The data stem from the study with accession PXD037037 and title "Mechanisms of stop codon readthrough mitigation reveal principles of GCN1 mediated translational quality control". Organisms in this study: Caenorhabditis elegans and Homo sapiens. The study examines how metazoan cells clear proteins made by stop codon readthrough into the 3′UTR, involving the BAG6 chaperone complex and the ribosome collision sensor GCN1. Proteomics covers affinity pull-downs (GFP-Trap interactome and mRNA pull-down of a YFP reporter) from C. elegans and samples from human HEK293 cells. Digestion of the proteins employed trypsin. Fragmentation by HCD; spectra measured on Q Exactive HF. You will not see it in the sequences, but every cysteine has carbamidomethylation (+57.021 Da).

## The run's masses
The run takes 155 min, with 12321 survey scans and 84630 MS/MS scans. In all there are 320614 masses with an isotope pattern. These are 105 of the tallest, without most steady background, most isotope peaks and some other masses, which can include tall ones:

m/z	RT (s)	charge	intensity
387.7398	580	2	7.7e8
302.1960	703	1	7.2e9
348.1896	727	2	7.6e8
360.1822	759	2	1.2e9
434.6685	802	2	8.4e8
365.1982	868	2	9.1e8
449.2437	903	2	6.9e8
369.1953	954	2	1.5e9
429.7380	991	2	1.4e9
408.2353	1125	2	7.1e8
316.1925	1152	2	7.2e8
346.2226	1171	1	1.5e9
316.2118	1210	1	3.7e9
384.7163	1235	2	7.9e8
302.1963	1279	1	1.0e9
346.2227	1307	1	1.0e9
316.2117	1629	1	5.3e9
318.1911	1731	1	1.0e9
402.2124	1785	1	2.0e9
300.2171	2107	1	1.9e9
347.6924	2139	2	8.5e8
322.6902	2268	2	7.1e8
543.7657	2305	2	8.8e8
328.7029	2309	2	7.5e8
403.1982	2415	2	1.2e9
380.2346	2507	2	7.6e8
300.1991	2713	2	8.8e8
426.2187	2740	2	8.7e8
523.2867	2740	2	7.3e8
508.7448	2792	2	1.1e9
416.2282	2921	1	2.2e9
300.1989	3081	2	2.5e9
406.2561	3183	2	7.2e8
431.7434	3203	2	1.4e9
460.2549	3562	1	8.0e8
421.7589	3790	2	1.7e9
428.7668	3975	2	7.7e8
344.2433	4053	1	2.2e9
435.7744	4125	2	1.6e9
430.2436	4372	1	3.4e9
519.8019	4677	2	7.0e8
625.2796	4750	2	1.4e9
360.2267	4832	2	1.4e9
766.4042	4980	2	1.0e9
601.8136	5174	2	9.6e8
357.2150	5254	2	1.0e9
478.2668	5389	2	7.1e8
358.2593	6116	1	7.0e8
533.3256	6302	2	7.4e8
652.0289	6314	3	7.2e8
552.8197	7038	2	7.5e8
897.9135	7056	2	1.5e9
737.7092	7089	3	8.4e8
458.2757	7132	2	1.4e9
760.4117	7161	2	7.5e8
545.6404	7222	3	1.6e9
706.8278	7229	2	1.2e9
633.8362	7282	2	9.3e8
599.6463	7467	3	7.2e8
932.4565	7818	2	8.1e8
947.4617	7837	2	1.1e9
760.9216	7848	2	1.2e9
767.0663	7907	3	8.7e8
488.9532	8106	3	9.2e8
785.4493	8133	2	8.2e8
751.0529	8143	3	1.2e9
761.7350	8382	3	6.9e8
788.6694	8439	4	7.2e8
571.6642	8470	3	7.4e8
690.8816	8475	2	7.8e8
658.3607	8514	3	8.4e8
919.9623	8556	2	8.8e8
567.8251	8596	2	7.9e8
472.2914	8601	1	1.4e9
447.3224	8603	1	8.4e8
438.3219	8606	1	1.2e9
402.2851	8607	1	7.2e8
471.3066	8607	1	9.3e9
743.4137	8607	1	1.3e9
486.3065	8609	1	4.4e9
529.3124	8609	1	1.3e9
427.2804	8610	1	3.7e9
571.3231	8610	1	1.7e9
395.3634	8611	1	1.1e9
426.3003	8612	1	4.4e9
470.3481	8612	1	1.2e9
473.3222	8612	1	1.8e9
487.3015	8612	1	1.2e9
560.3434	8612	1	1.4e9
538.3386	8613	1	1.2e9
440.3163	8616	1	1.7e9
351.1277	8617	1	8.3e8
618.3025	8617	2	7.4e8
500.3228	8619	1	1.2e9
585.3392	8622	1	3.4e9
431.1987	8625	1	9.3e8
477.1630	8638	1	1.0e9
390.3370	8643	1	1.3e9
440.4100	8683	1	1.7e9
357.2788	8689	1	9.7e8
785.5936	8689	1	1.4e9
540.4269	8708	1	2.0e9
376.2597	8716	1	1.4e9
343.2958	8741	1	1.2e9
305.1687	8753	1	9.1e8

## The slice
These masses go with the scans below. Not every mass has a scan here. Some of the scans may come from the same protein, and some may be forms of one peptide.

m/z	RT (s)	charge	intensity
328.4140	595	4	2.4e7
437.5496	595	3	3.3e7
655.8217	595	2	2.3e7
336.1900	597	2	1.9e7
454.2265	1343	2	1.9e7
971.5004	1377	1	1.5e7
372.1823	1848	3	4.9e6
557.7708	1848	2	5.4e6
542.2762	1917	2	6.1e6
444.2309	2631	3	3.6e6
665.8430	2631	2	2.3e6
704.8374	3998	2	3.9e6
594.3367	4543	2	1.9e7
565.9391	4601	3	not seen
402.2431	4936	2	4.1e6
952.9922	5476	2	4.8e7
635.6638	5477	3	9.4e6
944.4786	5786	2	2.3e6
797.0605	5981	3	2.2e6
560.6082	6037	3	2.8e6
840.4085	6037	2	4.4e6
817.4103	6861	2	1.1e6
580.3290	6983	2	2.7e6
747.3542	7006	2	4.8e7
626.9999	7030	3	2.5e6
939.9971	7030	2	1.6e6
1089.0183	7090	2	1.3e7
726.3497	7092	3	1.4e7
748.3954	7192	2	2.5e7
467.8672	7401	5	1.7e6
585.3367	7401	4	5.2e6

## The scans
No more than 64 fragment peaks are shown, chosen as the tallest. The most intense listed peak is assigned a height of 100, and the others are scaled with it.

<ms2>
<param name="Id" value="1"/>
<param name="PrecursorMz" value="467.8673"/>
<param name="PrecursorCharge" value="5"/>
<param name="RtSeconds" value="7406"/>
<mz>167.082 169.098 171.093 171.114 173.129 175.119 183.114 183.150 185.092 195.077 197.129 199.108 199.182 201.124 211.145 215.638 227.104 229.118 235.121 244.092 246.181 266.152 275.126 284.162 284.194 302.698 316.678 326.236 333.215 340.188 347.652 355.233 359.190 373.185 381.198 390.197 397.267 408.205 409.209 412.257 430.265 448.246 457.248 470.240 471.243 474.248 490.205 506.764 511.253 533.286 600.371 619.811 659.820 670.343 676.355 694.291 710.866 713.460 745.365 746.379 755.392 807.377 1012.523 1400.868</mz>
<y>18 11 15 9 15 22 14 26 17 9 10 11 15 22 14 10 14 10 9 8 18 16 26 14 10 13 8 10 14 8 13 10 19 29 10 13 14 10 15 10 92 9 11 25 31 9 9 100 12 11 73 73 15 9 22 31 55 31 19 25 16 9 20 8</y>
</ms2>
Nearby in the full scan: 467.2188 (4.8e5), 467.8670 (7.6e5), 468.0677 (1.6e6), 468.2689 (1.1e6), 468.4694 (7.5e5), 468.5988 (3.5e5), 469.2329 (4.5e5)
Candidates, best first:
1) HHVHPHPVAPELSALIGLPSVK, 0.99
Protein: Phosphoinositide phospholipase C (plc-4, Q21754)
Fragment annotation:
b9 2+ 506.764
y4 430.265
b11 2+ 619.811
y6 600.371
b13-H2O 2+ 710.866
b8 2+ 471.243
y7 713.460
b6 2+ 373.185
int(LP-CO) 183.150
b2 275.126
b14-H2O 2+ 746.379
int(LS) 201.124
b12 2+ 676.355
b9 1012.523
b6 745.365
int(PS-H2O) 167.082
y2 246.181
int(PS) 185.092
b14 2+ 755.392
int(PSV-H2O) 266.152
int(LS-CO) 173.129
int(LS-H2O) 183.114
int(PSV) 284.162
y3 333.215
int(PE) 227.104
int(LP) 211.145
b4 511.253
int(PE-CO) 199.108
int(AP) 169.098
y4-H2O 412.257
int(PV) 197.129
y4 2+ 215.638
int(ALIG) 355.233
int(HP) 235.121
int(VA) 171.114
int(PEL) 340.188

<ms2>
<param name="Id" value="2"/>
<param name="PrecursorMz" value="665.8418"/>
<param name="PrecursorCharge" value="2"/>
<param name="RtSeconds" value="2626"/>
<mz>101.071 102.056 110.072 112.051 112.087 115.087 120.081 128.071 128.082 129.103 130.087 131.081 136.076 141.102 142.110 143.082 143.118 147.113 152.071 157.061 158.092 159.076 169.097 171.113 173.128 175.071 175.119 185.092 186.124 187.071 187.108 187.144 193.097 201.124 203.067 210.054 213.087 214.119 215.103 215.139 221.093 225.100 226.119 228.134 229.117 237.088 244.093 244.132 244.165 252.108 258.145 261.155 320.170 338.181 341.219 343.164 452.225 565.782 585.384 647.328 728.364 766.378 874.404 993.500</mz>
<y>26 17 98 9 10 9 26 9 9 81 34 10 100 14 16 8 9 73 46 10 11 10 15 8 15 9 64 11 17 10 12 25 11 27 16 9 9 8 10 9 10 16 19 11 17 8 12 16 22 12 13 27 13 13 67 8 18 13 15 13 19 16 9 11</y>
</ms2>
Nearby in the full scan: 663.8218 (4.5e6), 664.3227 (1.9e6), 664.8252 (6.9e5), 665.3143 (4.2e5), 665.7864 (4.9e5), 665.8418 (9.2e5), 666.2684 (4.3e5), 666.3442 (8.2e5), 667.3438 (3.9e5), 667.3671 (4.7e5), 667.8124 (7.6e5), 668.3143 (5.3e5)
Candidates, best first:
1) LSHNIYQDVNK, 0.99
Protein: Phosphoinositide phospholipase C (plc-4, Q21754)
Fragment annotation:
immonium Y 136.076
immonium H 110.072
y1-H2O 129.103
y1 147.113
y1-NH3 130.087
y2 261.155
b2 201.124
immonium Q 101.071
b6 728.364
b4 452.225
y6 766.378
y2-NH3 244.132
a2 173.128
y9 2+ 565.782
b3-H2O 320.170
b3 338.181
y8 993.500

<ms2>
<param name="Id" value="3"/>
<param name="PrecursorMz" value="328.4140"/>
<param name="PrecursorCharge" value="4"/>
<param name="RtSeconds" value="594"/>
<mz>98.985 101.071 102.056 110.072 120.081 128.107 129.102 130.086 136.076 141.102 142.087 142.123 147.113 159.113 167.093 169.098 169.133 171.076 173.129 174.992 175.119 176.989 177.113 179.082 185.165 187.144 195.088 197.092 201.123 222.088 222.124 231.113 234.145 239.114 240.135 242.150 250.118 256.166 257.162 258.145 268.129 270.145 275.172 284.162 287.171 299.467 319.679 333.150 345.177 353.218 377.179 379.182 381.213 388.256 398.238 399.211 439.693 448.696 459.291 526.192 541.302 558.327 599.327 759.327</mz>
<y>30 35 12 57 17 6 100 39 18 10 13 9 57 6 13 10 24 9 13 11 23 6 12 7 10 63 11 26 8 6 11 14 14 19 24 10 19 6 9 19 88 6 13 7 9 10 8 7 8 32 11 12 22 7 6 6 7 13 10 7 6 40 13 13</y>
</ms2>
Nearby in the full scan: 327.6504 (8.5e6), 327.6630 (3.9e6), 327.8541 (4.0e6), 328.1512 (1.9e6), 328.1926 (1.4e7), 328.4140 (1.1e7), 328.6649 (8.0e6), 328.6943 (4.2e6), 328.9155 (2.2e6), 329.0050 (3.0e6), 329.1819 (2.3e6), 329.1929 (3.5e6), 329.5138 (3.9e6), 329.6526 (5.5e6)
Candidates, best first:
1) TIVTHSDGHESK, 0.90
Protein: Arrestin C-terminal-like domain-containing protein (arrd-25, Q17624)
Fragment annotation:
y1-H2O 129.102
a2 187.144
immonium H 110.072
y1 147.113
y1-NH3 130.086
y2 234.145
y8 2+ 448.696
y7 759.327
immonium E 102.056
y8 3+ 299.467
y3-H2O 345.177
y8-H2O 2+ 439.693
y9 3+ 333.150

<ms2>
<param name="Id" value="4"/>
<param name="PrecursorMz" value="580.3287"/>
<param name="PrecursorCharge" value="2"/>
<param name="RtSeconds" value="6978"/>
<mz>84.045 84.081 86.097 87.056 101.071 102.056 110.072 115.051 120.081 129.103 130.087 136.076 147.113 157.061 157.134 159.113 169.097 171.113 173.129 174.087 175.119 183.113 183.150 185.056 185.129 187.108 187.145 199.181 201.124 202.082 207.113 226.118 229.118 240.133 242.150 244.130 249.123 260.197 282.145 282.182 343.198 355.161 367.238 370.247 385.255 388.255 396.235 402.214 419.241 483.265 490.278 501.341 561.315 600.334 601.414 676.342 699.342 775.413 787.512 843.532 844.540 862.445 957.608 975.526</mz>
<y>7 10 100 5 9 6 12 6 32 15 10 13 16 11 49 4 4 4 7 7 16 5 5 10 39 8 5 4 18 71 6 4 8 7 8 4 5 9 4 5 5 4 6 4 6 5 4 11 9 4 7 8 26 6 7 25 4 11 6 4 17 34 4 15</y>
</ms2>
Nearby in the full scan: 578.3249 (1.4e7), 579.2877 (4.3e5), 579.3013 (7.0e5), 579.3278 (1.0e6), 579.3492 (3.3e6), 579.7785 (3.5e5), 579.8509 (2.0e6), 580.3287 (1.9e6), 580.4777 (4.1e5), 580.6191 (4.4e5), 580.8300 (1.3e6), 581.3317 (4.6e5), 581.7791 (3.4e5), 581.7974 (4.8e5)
Candidates, best first:
1) AIISVDAAPFR, 0.99
Protein: Small ribosomal subunit protein eS8 (rps-8, P48156)
Fragment annotation:
immonium L/I 86.097
a2 157.134
b2 185.129
y8 862.445
immonium F 120.081
y5 561.315
y6 676.342
int(IS) 201.124
y1 175.119
y9 975.526
y3-NH3 402.214
y7 775.413
y3 419.241
int(SV) 187.108
int(IS-CO) 173.129
int(AAP) 240.133
y4 490.278
b4-H2O 367.238
int(IS-H2O) 183.113
int(SV-CO) 159.113
int(DAAP) 355.161
int(AP) 169.097

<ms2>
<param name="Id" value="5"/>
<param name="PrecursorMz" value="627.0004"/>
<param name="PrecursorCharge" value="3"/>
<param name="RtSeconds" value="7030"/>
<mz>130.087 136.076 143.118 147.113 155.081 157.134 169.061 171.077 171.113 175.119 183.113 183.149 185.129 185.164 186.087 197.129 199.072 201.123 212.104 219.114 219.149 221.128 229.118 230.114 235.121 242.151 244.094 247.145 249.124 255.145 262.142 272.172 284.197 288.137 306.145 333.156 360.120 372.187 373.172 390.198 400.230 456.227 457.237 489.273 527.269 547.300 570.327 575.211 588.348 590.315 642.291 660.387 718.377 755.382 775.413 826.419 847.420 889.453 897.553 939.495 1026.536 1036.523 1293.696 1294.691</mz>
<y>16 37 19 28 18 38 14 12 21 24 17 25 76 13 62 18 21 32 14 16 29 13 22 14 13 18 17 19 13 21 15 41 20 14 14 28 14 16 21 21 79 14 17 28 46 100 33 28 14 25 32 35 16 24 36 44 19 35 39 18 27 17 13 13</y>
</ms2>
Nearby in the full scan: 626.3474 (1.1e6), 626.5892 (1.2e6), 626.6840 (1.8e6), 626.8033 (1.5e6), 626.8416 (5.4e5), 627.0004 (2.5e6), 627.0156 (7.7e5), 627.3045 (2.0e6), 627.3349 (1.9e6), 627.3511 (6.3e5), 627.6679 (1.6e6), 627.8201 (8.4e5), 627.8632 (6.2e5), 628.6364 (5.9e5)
Candidates, best first:
1) KAEQILTTFEQTVQDK, 0.99
Protein: Phosphoinositide phospholipase C (plc-4, Q21754)
Fragment annotation:
b5 570.327
y4 489.273
y1 147.113
y5 590.315
y3 390.198
y3-NH3 373.172
y7 847.420
b4 457.237
b2-NH3 183.113
y3-H2O 372.187
y1-NH3 130.087
y6 718.377
y2 262.142
Probably mixed in: ESFNDLFGAPR/2 at m/z 626.80, with y1 175.119, y2 272.172, y4 400.230, y5 547.300, y6 660.387, y7 775.413, y8 889.453, y9 1036.523

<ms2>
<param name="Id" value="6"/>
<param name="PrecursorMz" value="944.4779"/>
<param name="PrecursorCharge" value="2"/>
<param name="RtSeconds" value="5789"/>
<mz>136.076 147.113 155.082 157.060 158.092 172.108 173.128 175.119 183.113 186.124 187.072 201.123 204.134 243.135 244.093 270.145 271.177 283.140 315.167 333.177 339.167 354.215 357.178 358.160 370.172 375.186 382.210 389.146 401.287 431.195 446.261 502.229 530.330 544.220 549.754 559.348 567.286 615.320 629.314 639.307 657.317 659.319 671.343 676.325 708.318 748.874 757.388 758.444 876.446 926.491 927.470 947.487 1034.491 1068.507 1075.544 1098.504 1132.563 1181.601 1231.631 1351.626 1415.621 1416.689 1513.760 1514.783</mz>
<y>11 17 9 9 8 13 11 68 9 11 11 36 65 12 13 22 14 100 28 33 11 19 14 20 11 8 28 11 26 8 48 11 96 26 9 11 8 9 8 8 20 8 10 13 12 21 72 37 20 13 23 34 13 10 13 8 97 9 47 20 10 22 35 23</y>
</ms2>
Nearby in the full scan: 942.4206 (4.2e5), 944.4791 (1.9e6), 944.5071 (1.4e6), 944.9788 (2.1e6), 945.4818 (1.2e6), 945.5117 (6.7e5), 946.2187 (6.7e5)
Candidates, best first:
1) ISSSPGQVGQAN[Ammonia-loss]GYILEGK, 0.70
Protein: Small ribosomal subunit protein eS8 (rps-8, P48156), if the peptide is right
Fragment annotation:
int(PGQ) 283.140
y11 1132.563
y15 2+ 757.388
y2 204.134
y4 446.261
y12 1231.631
b2 201.123
y15 1513.760
y9 947.487
y3 333.177
y3-H2O 315.167
int(PGQV) 382.210
b3-H2O 270.145
y15-NH3 2+ 748.874
y8 876.446
b7 657.317
y1 147.113
b4-H2O 357.178
y10 1075.544
int(LE) 243.135
immonium Y 136.076
int(SPGQ) 370.172
a2 173.128
y5 559.348
int(AN[Ammonia-loss]GY) 389.146
y2-H2O 186.124
int(EG) 187.072
y13-H2O 2+ 671.343
b2-H2O 183.113
int(PG) 155.082
int(PGQVGQ) 567.286
b7-H2O 639.307
b4 375.186
int(N[Ammonia-loss]GYI) 431.195

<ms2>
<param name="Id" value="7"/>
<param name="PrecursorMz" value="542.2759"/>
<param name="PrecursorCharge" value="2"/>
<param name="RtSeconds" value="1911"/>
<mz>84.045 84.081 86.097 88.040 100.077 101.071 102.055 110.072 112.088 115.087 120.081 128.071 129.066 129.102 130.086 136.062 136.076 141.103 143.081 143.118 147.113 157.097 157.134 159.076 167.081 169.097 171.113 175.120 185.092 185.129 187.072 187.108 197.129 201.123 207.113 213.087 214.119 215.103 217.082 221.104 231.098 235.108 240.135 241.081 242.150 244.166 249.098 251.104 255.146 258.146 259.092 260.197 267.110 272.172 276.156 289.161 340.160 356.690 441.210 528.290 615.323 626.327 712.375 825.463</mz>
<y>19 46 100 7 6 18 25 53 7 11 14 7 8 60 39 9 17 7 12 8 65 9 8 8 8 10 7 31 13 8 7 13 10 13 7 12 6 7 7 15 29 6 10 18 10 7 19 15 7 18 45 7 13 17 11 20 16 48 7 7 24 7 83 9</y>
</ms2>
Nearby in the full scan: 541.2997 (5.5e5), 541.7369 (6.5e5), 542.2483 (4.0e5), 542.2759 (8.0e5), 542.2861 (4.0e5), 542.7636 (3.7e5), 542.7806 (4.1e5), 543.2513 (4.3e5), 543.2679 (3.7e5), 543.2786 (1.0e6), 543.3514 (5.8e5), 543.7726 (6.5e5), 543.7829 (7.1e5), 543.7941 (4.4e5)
Candidates, best first:
1) EELPSQQPR, 0.99
Protein: ADF-H domain-containing protein (CELE_Y50D7A.10, Q8IAA5)
Fragment annotation:
immonium L/I 86.097
y6 712.375
y6 2+ 356.690
b2 259.092
y1 175.120
a2 231.098
a1 102.055
y5 615.323
immonium E-H2O 84.045
immonium Q 101.071
b2-H2O 241.081
y2 272.172
y7 825.463
y2-NH3 255.146
int(PSQQ) 441.210
y4 528.290
immonium R-NH3 112.088

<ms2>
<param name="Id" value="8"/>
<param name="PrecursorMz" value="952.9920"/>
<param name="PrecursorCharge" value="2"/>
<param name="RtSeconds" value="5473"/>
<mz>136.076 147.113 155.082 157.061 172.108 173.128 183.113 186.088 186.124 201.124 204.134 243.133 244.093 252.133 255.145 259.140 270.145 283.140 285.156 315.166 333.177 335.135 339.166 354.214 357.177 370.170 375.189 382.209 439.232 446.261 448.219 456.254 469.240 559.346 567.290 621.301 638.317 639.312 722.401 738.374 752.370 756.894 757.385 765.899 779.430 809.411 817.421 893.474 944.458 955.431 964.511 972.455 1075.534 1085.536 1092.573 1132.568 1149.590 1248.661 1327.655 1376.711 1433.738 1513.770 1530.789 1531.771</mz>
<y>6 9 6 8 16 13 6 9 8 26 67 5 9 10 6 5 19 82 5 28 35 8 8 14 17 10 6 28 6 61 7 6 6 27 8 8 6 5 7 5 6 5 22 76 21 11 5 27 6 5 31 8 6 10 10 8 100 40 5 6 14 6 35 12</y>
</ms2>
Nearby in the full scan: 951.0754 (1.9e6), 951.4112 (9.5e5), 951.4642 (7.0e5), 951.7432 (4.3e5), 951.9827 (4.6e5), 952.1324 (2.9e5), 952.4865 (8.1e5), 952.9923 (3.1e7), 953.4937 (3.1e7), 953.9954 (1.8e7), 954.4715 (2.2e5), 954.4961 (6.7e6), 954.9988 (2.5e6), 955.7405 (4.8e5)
Candidates, best first:
1) ISSSPGQVGQANGYILEGK, 0.99
Protein: Small ribosomal subunit protein eS8 (rps-8, P48156)
Fragment annotation:
y11 1149.590
int(PGQ) 283.140
y15 2+ 765.899
y2 204.134
y4 446.261
y12 1248.661
y3 333.177
y15 1530.789
y9 964.511
y3-H2O 315.166
int(PGQV) 382.209
y5 559.346
y8 893.474
b2 201.124
y15-NH3 2+ 757.385
y7 779.430
b3-H2O 270.145
b4-H2O 357.177
y14 1433.738
a2 173.128
y16 2+ 809.411
int(SPGQ) 370.170
y10 1092.573
y1 147.113
int(GQ) 186.088
int(NGY) 335.135
int(PGQVGQ) 567.290
y11-NH3 1132.568
y2-H2O 186.124
int(NGYI) 448.219
int(PG) 155.082
immonium Y 136.076
y13 1376.711
b4 375.189
b2-H2O 183.113
int(PGQVG) 439.232
y15-NH3 1513.770
y10-NH3 1075.534
y15-H2O 2+ 756.894
int(GQV) 285.156
b7-H2O 639.312
int(LE) 243.133
b8-H2O 738.374

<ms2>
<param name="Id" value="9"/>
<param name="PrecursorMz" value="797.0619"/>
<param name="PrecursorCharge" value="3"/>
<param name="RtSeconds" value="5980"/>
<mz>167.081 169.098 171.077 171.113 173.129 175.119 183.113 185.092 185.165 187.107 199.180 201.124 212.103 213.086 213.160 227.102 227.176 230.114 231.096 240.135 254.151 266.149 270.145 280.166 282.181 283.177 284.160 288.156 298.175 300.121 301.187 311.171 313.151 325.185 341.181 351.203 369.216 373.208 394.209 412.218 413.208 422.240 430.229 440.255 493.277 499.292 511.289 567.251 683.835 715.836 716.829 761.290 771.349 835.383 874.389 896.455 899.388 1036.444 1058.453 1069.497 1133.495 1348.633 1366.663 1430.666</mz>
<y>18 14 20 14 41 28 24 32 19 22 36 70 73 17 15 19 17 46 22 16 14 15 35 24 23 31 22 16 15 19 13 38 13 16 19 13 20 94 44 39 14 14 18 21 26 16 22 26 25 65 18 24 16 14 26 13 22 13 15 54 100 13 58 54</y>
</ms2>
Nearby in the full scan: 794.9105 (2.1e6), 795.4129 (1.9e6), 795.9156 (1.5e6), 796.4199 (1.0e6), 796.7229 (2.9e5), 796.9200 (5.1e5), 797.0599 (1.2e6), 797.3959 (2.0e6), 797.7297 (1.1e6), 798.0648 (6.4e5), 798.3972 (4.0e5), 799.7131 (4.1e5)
Candidates, best first:
1) AASVTVISTEPSLPHSM[Oxidation]YEPEK, 0.90
Protein: Arrestin C-terminal-like domain-containing protein (arrd-25, Q17624)
Fragment annotation:
y9 1133.495
y3 373.208
b3-H2O 212.103
y12 2+ 715.836
y12-CH4SO 1366.663
y12 1430.666
y9-CH4SO 1069.497
b3 230.114
b5-H2O 412.218
b4-H2O 311.171
int(SVT-H2O) 270.145
y15 2+ 874.389
y9 2+ 567.251
y12-CH4SO 2+ 683.835
int(PSL-H2O) 280.166
int(PHSM[Oxidation]YE) 761.290
y3 2+ 187.107
y7 899.388
b6-H2O 511.289
b5 430.229
y13-H2O 2+ 771.349
int(SVT) 288.156
int(PSL) 298.175
y7-CH4SO 835.383
y8 1036.444

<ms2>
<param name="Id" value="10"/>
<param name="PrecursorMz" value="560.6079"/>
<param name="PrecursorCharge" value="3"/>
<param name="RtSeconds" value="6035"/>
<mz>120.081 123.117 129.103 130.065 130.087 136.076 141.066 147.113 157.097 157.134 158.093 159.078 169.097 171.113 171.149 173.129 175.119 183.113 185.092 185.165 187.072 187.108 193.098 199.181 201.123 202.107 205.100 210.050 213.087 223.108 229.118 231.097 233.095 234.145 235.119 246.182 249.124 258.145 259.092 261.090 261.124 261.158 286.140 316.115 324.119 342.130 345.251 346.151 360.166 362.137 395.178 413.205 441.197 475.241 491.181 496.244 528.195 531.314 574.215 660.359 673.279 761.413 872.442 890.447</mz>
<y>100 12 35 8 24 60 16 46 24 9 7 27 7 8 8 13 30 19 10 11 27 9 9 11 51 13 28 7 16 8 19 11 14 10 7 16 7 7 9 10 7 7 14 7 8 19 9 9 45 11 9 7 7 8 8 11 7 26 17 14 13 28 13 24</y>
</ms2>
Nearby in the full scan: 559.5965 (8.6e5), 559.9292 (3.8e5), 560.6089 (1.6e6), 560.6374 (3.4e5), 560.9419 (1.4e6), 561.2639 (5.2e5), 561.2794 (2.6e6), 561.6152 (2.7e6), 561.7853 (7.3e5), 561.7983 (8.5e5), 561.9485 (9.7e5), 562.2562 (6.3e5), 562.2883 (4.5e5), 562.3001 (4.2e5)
Candidates, best first:
1) TMEETVVETEGEVVK, 0.99
Protein: Arrestin C-terminal-like domain-containing protein (arrd-25, Q17624)
Fragment annotation:
y1 147.113
y1-H2O 129.103
a2 205.100
y7 761.413
y5 531.314
y8 890.447
y1-NH3 130.087
b5-H2O 574.215
y2 246.182
y6 660.359
int(GEV) 286.140
b2 233.095
y3 2+ 173.129
y8-H2O 872.442
b3 362.137
y3 345.251
b4 491.181
int(EGE) 316.115

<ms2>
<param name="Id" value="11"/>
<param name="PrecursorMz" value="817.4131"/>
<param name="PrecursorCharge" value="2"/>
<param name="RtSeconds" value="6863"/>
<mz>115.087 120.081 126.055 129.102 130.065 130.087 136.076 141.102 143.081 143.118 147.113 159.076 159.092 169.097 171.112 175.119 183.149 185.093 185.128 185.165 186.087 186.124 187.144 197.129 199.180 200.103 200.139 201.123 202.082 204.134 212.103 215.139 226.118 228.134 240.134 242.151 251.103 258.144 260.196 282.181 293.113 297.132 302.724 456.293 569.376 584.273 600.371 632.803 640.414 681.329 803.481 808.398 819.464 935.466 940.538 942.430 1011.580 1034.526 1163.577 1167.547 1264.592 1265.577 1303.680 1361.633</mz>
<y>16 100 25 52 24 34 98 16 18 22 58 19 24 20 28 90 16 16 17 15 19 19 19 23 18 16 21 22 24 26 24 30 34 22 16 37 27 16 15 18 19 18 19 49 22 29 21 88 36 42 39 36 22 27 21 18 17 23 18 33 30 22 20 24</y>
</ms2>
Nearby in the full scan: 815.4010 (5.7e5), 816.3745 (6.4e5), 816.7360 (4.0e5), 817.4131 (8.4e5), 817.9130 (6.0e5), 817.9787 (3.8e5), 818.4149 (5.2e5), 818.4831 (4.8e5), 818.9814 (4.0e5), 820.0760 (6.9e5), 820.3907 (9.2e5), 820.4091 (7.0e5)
Candidates, best first: unassigned

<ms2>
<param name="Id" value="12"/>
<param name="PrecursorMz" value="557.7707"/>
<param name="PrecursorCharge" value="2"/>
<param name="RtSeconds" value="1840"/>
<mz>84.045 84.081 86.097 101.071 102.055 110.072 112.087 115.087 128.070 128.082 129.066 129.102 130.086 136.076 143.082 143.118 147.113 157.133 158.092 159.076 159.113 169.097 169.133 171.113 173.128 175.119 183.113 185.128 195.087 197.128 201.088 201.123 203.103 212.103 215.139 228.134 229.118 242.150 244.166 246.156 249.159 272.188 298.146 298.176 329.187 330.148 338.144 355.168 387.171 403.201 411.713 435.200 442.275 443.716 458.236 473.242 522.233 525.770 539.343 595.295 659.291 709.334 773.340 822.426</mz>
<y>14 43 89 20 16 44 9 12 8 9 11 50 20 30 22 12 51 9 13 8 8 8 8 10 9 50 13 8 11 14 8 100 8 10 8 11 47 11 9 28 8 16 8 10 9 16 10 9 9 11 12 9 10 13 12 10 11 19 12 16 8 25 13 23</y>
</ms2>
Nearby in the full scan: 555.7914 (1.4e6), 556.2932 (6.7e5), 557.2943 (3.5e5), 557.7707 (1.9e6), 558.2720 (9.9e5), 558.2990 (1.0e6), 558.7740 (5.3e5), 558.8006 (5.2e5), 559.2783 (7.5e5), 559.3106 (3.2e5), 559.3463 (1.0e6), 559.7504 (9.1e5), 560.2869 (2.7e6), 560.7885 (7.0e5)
Candidates, best first:
1) DILNHM[Oxidation]EAR, 0.99
Protein: Arrestin C-terminal-like domain-containing protein (arrd-25, Q17624)
Fragment annotation:
a2 201.123
immonium L/I 86.097
y1 175.119
b2 229.118
immonium H 110.072
y2 246.156
y6-CH4SO 709.334
y7-CH4SO 822.426
p-CH4SO 2+ 525.770
y5 2+ 330.148
immonium E 102.055
y5-CH4SO 595.295
immonium E-H2O 84.045
y7 2+ 443.716
y1-NH3 158.092
y6 773.340
y4-CH4SO 458.236
y7-CH4SO 2+ 411.713
y4 522.233
immonium R-NH3 112.087
y6 2+ 387.171
b7 2+ 435.200
y5 659.291

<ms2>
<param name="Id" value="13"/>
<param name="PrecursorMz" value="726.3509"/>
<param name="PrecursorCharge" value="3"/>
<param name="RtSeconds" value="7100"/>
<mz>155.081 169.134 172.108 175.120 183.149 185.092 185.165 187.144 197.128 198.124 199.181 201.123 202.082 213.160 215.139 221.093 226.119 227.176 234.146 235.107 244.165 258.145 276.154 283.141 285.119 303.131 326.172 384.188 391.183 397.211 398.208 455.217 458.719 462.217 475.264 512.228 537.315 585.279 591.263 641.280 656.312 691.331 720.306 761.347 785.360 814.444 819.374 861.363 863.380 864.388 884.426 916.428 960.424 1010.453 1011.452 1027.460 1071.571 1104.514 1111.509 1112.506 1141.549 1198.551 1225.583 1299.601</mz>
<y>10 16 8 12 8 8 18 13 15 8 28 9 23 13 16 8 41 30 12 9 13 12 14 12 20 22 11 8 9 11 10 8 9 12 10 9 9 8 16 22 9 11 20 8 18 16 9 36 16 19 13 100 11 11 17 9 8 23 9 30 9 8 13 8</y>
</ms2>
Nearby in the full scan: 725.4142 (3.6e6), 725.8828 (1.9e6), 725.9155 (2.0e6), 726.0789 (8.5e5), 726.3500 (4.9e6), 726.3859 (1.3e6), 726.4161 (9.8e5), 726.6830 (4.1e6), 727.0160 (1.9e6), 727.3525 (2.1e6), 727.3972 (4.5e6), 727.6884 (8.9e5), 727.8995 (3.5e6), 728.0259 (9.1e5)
Candidates, best first:
1) SNTLESFVTGPQPVEEADEK, 0.99
Protein: Arrestin C-terminal-like domain-containing protein (arrd-25, Q17624)
Fragment annotation:
y8 916.428
b2 202.082
b3 303.131
int(PVEEAD) 641.280
b3-H2O 285.119
y6 720.306
y5 591.263
y2 276.154
y4 462.217
y2-H2O 258.145
int(GPQ) 283.141
int(PVE) 326.172
y13-NH3 2+ 691.331
b4-H2O 398.208
y9-NH3 1027.460
y8 2+ 458.719
y3 391.183
y10 1141.549
y7 819.374
y12 1299.601
y11 1198.551
b7-H2O 761.347
int(TGPQ) 384.188
int(PVEE) 455.217

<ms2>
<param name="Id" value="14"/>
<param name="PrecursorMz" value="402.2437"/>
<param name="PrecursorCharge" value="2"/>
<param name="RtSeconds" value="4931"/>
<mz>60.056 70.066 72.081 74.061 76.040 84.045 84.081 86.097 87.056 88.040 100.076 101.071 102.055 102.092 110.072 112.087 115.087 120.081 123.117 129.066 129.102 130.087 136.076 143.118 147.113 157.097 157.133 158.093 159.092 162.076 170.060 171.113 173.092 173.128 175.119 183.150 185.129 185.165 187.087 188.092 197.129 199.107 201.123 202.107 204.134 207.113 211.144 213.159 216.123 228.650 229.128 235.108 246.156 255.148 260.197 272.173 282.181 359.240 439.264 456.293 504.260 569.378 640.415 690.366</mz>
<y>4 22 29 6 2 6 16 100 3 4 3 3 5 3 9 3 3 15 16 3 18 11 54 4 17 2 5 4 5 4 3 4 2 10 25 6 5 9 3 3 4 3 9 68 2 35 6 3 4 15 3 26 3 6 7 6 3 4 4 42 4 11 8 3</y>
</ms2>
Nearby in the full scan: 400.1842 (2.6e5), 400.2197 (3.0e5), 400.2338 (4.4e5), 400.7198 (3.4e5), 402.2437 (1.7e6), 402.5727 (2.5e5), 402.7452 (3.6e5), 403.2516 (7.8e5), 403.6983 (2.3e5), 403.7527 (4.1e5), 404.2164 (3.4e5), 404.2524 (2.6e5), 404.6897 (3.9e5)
Candidates, best first:
1) YALPLAR, 0.99
Protein: Small ribosomal subunit protein eS8 (rps-8, P48156)
Fragment annotation:
immonium L/I 86.097
immonium Y 136.076
y4 456.293
a2 207.113
b2 235.108
y1 175.119
immonium P 70.066
y4 2+ 228.650
y5 569.378
y6 640.415
int(LP-CO) 183.150
int(LP) 211.144
int(AL-CO) 157.133
int(AL) 185.129
y1-NH3 158.093
y4-NH3 439.264
y3 359.240
y2 246.156
int(ALP) 282.181
immonium R-NH3 112.087
y2-NH3 229.128

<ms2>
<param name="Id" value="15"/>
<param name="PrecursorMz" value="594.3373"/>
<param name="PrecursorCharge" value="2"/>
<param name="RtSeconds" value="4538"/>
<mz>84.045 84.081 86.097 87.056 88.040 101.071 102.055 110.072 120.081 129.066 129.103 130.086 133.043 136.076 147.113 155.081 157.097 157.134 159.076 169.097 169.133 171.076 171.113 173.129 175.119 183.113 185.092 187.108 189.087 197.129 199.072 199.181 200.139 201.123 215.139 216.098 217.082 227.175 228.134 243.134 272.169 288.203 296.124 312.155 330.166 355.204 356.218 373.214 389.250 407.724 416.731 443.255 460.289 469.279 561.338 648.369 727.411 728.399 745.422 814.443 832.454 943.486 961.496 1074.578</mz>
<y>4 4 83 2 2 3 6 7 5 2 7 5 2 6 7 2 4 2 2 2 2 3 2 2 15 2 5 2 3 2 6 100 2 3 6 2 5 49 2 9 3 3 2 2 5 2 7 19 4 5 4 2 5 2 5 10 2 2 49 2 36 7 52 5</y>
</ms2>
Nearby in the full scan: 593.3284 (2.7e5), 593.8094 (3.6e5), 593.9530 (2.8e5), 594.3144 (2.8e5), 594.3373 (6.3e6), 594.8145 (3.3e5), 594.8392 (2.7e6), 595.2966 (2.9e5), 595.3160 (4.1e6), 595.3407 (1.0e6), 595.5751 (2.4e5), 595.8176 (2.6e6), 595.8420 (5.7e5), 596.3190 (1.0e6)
Candidates, best first:
1) LLESPSTATLR, 0.99
Protein: Arrestin C-terminal-like domain-containing protein (arrd-25, Q17624)
Fragment annotation:
a2 199.181
immonium L/I 86.097
y9 961.496
y7 745.422
b2 227.175
y8 832.454
y7 2+ 373.214
y1 175.119
y6 648.369
int(LE) 243.134
y9-H2O 943.486
b3 356.218
int(ES-H2O) 199.072
int(TL) 215.139
immonium E 102.055
y5 561.338
int(SP) 185.092
y10 1074.578
y4 460.289
int(LES) 330.166
int(ES) 217.082
y8-H2O 2+ 407.724
int(SP-CO) 157.097
y3 389.250
y8 2+ 416.731
immonium E-H2O 84.045
int(ST-H2O) 171.076
int(ST) 189.087
y2 288.203
y5-H2O 2+ 272.169
b4 443.255
int(LES-H2O) 312.155
y7-NH3 728.399
y8-H2O 814.443
int(TL-H2O) 197.129
y7-H2O 727.411

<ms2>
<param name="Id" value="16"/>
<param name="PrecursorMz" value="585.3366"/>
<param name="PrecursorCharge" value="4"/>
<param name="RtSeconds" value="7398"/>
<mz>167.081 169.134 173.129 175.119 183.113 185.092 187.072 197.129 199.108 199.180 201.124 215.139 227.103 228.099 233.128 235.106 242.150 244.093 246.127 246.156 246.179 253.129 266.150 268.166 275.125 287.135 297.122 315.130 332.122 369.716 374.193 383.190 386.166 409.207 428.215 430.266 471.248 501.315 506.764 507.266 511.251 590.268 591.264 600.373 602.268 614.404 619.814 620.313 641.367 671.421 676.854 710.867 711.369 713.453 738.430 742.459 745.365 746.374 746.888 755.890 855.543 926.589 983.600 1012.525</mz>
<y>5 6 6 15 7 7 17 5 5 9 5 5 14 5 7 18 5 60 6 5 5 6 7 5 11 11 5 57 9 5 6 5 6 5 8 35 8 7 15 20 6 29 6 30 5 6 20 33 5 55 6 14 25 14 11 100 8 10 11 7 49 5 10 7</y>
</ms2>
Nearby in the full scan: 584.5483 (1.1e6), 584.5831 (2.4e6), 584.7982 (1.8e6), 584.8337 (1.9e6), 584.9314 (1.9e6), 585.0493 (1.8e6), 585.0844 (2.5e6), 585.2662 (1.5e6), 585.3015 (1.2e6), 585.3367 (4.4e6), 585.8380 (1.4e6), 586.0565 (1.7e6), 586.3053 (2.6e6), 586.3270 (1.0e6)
Candidates, best first:
1) HHVHPHPVAPELSALIGLPSVK with an M+3 precursor, 0.99
Protein: Phosphoinositide phospholipase C (plc-4, Q21754)
Fragment annotation:
y4 430.266
b11 2+ iso1 620.313
y6 600.373
b13-H2O 2+ iso1 711.369
b9 2+ iso1 507.266
b11 2+ 619.814
b9 2+ 506.764
y7 713.453
b13-H2O 2+ 710.867
b2 275.125
b14-H2O 2+ 746.374
b8 2+ 471.248
b6 745.365
b9 1012.525
b4 511.251
b3 374.193
int(PVA) 268.166
y2 246.179

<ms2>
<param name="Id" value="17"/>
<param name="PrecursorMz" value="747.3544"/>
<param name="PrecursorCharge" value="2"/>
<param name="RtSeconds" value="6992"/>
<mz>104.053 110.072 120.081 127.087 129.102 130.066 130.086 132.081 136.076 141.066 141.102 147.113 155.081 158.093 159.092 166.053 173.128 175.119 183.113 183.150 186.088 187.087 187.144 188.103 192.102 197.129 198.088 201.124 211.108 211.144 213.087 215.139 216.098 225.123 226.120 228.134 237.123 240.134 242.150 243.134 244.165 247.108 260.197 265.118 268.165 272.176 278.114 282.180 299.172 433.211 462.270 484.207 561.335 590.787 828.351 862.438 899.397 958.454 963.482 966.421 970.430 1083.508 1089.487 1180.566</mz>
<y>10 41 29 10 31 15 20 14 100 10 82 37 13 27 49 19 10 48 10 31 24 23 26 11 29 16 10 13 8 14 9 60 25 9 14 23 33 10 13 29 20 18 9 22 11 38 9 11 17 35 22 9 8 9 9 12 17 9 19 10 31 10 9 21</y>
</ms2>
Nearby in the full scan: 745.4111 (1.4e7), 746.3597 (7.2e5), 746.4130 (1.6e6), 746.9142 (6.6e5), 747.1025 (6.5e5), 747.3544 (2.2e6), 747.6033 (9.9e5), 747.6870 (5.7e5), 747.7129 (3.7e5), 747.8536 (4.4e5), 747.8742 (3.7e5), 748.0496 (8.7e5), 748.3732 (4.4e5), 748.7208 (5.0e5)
Candidates, best first: unknown

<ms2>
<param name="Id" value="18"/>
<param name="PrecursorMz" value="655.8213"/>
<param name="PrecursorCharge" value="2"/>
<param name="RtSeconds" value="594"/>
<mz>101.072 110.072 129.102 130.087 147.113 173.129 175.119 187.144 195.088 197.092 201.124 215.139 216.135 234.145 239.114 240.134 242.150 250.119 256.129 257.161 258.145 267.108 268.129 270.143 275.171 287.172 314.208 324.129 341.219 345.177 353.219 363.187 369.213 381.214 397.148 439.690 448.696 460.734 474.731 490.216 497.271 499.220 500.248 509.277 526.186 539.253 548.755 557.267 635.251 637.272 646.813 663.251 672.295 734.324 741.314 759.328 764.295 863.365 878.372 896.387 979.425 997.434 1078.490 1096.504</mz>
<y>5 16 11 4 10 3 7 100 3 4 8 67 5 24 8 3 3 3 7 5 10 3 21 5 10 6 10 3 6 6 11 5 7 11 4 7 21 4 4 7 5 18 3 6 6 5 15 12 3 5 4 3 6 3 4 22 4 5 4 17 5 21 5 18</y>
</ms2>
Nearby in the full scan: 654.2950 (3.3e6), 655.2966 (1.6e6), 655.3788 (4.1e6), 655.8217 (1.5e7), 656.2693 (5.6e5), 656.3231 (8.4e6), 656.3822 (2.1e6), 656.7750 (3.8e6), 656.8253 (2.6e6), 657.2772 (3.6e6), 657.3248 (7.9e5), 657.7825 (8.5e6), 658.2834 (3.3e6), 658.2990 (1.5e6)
Same neutral mass as scan 3, at another charge and at about the same time. Recurring here: that scan's y1, y2, y7 and y8 2+.
Candidates, best first:
1) TIVTHSDGHESK, 0.99
Protein: Arrestin C-terminal-like domain-containing protein (arrd-25, Q17624)
Fragment annotation:
a2 187.144
b2 215.139
y2 234.145
y7 759.328
y9 997.434
y8 2+ 448.696
y9 2+ 499.220
y10 1096.504
y8 896.387
immonium H 110.072
y10 2+ 548.755
y5 557.267
y1-H2O 129.102
y1 147.113
b3 314.208
int(TH) 239.114
int(VT) 201.124
y8-H2O 2+ 439.690
y9-H2O 2+ 490.216
y3-H2O 345.177
y6 672.295
y2-H2O 216.135
b10 2+ 539.253
y9-H2O 979.425
y10-H2O 1078.490
y3 363.187
y1-NH3 130.087
b9 2+ 474.731
y8-H2O 878.372
y7-H2O 741.314
p-H2O 2+ 646.813
int(HSDG) 397.148
y4 500.248
int(GH) 195.088
int(GHE) 324.129
int(VT-CO) 173.129
int(HE) 267.108

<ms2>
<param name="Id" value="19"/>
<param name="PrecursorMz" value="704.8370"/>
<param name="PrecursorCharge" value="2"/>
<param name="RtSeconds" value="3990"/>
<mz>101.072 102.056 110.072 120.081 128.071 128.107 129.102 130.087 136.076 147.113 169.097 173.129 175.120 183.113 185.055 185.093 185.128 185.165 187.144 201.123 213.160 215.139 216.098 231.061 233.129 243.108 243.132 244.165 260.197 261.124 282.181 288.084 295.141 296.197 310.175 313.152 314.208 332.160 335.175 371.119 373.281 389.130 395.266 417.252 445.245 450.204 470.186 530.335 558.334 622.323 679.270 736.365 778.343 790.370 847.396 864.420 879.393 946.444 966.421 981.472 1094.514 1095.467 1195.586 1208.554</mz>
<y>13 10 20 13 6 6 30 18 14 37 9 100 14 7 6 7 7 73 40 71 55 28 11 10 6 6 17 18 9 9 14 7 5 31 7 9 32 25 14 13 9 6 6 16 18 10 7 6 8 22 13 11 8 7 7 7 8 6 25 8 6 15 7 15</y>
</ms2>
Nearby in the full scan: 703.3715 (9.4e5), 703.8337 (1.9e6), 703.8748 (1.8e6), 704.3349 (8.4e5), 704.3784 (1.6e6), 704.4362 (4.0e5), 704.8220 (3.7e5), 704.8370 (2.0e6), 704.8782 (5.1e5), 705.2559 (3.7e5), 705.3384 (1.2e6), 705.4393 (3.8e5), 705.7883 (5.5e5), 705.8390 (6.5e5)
Candidates, best first:
1) TVLESTVNDDGMK, 0.99
Protein: Arrestin C-terminal-like domain-containing protein (arrd-25, Q17624)
Fragment annotation:
a2 173.129
b2 201.123
y1 147.113
b3 314.208
b3-H2O 296.197
y1-H2O 129.102
y9 966.421
y1-NH3 130.087
y10 1095.467
y11 1208.554
y3 335.175
y6 679.270
y4 450.204
immonium E 102.056
y2-NH3 261.124
y8 879.393
y7 778.343
b2-H2O 183.113
int(DDG) 288.084

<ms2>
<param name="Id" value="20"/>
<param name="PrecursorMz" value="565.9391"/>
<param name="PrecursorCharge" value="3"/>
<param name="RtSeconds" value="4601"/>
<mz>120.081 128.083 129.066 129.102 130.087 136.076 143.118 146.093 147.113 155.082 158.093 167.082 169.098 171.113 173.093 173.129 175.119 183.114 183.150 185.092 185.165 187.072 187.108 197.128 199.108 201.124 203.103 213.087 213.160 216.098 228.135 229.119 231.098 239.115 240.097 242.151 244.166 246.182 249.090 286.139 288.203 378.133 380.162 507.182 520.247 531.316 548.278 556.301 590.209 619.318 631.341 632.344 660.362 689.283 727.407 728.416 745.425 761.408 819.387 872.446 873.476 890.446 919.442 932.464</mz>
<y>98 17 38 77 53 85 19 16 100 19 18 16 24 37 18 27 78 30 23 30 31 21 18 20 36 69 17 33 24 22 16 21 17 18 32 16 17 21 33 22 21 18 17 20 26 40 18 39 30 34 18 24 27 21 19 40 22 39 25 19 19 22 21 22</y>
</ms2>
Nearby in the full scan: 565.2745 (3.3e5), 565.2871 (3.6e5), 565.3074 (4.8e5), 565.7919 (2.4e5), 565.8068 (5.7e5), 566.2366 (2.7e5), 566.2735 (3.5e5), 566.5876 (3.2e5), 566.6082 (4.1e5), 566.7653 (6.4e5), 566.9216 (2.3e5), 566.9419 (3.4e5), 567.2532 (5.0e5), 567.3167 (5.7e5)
Compared with scan 10, the neutral mass is about 15.99 Da heavier. The peaks in common include scan 10's y1, y2, y3 2+, y5, y6, y7 and y8. Moved by the same mass: scan 10's b2 to 249.090, b3 to 378.133, b4 to 507.182.
Candidates, best first:
1) TM[Oxidation]EETVVETEGEVVK, 0.99
Protein: Arrestin C-terminal-like domain-containing protein (arrd-25, Q17624)
Fragment annotation:
y1 147.113
y1-H2O 129.102
y1-NH3 130.087
y5 531.316
y7 761.408
b2 249.090
b2-CH4SO 185.092
b5-H2O 590.209
y3 2+ 173.129
y6 660.362
int(GEV) 286.139
y8 890.446
y2 246.182
b6-H2O 689.283
b4 507.182
y8-H2O 872.446
b3 378.133

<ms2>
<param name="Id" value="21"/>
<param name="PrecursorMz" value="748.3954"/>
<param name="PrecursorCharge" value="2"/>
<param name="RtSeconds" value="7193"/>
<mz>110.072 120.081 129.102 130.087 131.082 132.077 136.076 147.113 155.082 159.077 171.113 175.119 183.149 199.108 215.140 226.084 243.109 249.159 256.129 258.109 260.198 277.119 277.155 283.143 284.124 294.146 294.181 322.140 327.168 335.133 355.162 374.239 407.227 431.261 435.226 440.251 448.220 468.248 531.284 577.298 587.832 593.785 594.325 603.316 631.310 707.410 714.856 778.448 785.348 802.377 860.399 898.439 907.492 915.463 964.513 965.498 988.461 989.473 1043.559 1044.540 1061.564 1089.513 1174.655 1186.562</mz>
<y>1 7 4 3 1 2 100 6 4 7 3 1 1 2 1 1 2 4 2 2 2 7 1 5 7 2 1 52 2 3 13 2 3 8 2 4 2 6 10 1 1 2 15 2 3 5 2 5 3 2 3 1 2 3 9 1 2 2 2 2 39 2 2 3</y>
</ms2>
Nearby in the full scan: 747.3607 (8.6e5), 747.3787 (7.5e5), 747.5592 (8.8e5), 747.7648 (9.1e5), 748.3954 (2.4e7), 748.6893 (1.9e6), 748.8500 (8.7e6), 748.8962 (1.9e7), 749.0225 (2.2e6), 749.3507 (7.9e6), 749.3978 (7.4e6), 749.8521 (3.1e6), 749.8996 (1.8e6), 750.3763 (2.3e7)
Candidates, best first:
1) TGYLPGEAIYGNLK, 0.99
Protein: Arrestin C-terminal-like domain-containing protein (arrd-25, Q17624)
Fragment annotation:
immonium Y 136.076
b3 322.140
y10 1061.564
y5 594.325
int(PGEA) 355.162
y10 2+ 531.284
y9 964.513
y4 431.261
int(PGE) 284.124
b2 159.077
int(PGEAI) 468.248
y1 147.113
y7 778.448
y6 707.410
int(PG) 155.082
int(YL-CO) 249.159
y1-H2O 129.102
int(YGN) 335.133
y1-NH3 130.087
a4 407.227
int(PGEAIY) 631.310
y10-NH3 1044.540
y8 907.492
int(IYGN) 448.220
a3 294.146
y3 374.239
y11 1174.655
y2 260.198
b4 435.226
int(GEA) 258.109
y10-H2O 1043.559
int(YL) 277.155
y5-NH3 577.298
y11 2+ 587.832
a2 131.082

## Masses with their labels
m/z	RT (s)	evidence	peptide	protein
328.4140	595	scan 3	TIVTHSDGHESK	arrd-25
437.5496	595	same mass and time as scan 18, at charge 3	TIVTHSDGHESK	arrd-25
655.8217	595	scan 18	TIVTHSDGHESK	arrd-25
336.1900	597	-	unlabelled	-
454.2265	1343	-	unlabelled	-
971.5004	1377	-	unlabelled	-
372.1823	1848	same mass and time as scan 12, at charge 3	DILNHM[Oxidation]EAR	arrd-25
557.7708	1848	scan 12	DILNHM[Oxidation]EAR	arrd-25
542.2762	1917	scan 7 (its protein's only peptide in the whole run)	EELPSQQPR	ADF-H domain-containing protein (Q8IAA5) (rests on one peptide)
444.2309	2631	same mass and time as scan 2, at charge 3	LSHNIYQDVNK	plc-4
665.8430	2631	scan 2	LSHNIYQDVNK	plc-4
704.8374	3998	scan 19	TVLESTVNDDGMK	arrd-25
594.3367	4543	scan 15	LLESPSTATLR	arrd-25
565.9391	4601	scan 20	TM[Oxidation]EETVVETEGEVVK	arrd-25
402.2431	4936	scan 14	YALPLAR	rps-8
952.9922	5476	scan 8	ISSSPGQVGQANGYILEGK	rps-8
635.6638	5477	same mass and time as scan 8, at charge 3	ISSSPGQVGQANGYILEGK	rps-8
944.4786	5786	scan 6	ISSSPGQVGQAN[Ammonia-loss]GYILEGK (uncertain)	rps-8, if the peptide is right
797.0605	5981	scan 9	AASVTVISTEPSLPHSM[Oxidation]YEPEK	arrd-25
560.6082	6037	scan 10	TMEETVVETEGEVVK	arrd-25
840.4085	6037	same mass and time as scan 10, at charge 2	TMEETVVETEGEVVK	arrd-25
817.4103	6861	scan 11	unlabelled	-
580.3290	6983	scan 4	AIISVDAAPFR	rps-8
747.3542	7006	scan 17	unlabelled	-
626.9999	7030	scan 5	KAEQILTTFEQTVQDK	plc-4
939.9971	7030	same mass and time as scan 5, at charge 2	KAEQILTTFEQTVQDK	plc-4
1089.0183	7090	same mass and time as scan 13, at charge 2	SNTLESFVTGPQPVEEADEK	arrd-25
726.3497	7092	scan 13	SNTLESFVTGPQPVEEADEK	arrd-25
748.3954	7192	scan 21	TGYLPGEAIYGNLK	arrd-25
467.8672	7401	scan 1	HHVHPHPVAPELSALIGLPSVK	plc-4
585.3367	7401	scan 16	HHVHPHPVAPELSALIGLPSVK with an M+3 precursor	plc-4

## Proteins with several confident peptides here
- Scans 1, 2, 5 and 16: 3 peptides of Phosphoinositide phospholipase C (plc-4, Q21754). These scans cover residues 269-284 and 483-515 of its 751 residues.
- Scans 3, 9, 10, 12, 13, 15, 18, 19, 20 and 21: 8 peptides of Arrestin C-terminal-like domain-containing protein (arrd-25, Q17624). These scans cover residues 189-202, 210-218, 296-306, 344-363, 390-411 and 419-458 of its 584 residues.
- Scans 4, 8 and 14: 3 peptides of Small ribosomal subunit protein eS8 (rps-8, P48156). These scans cover residues 100-110, 117-123 and 175-193 of its 208 residues. Scan 6 may belong here too.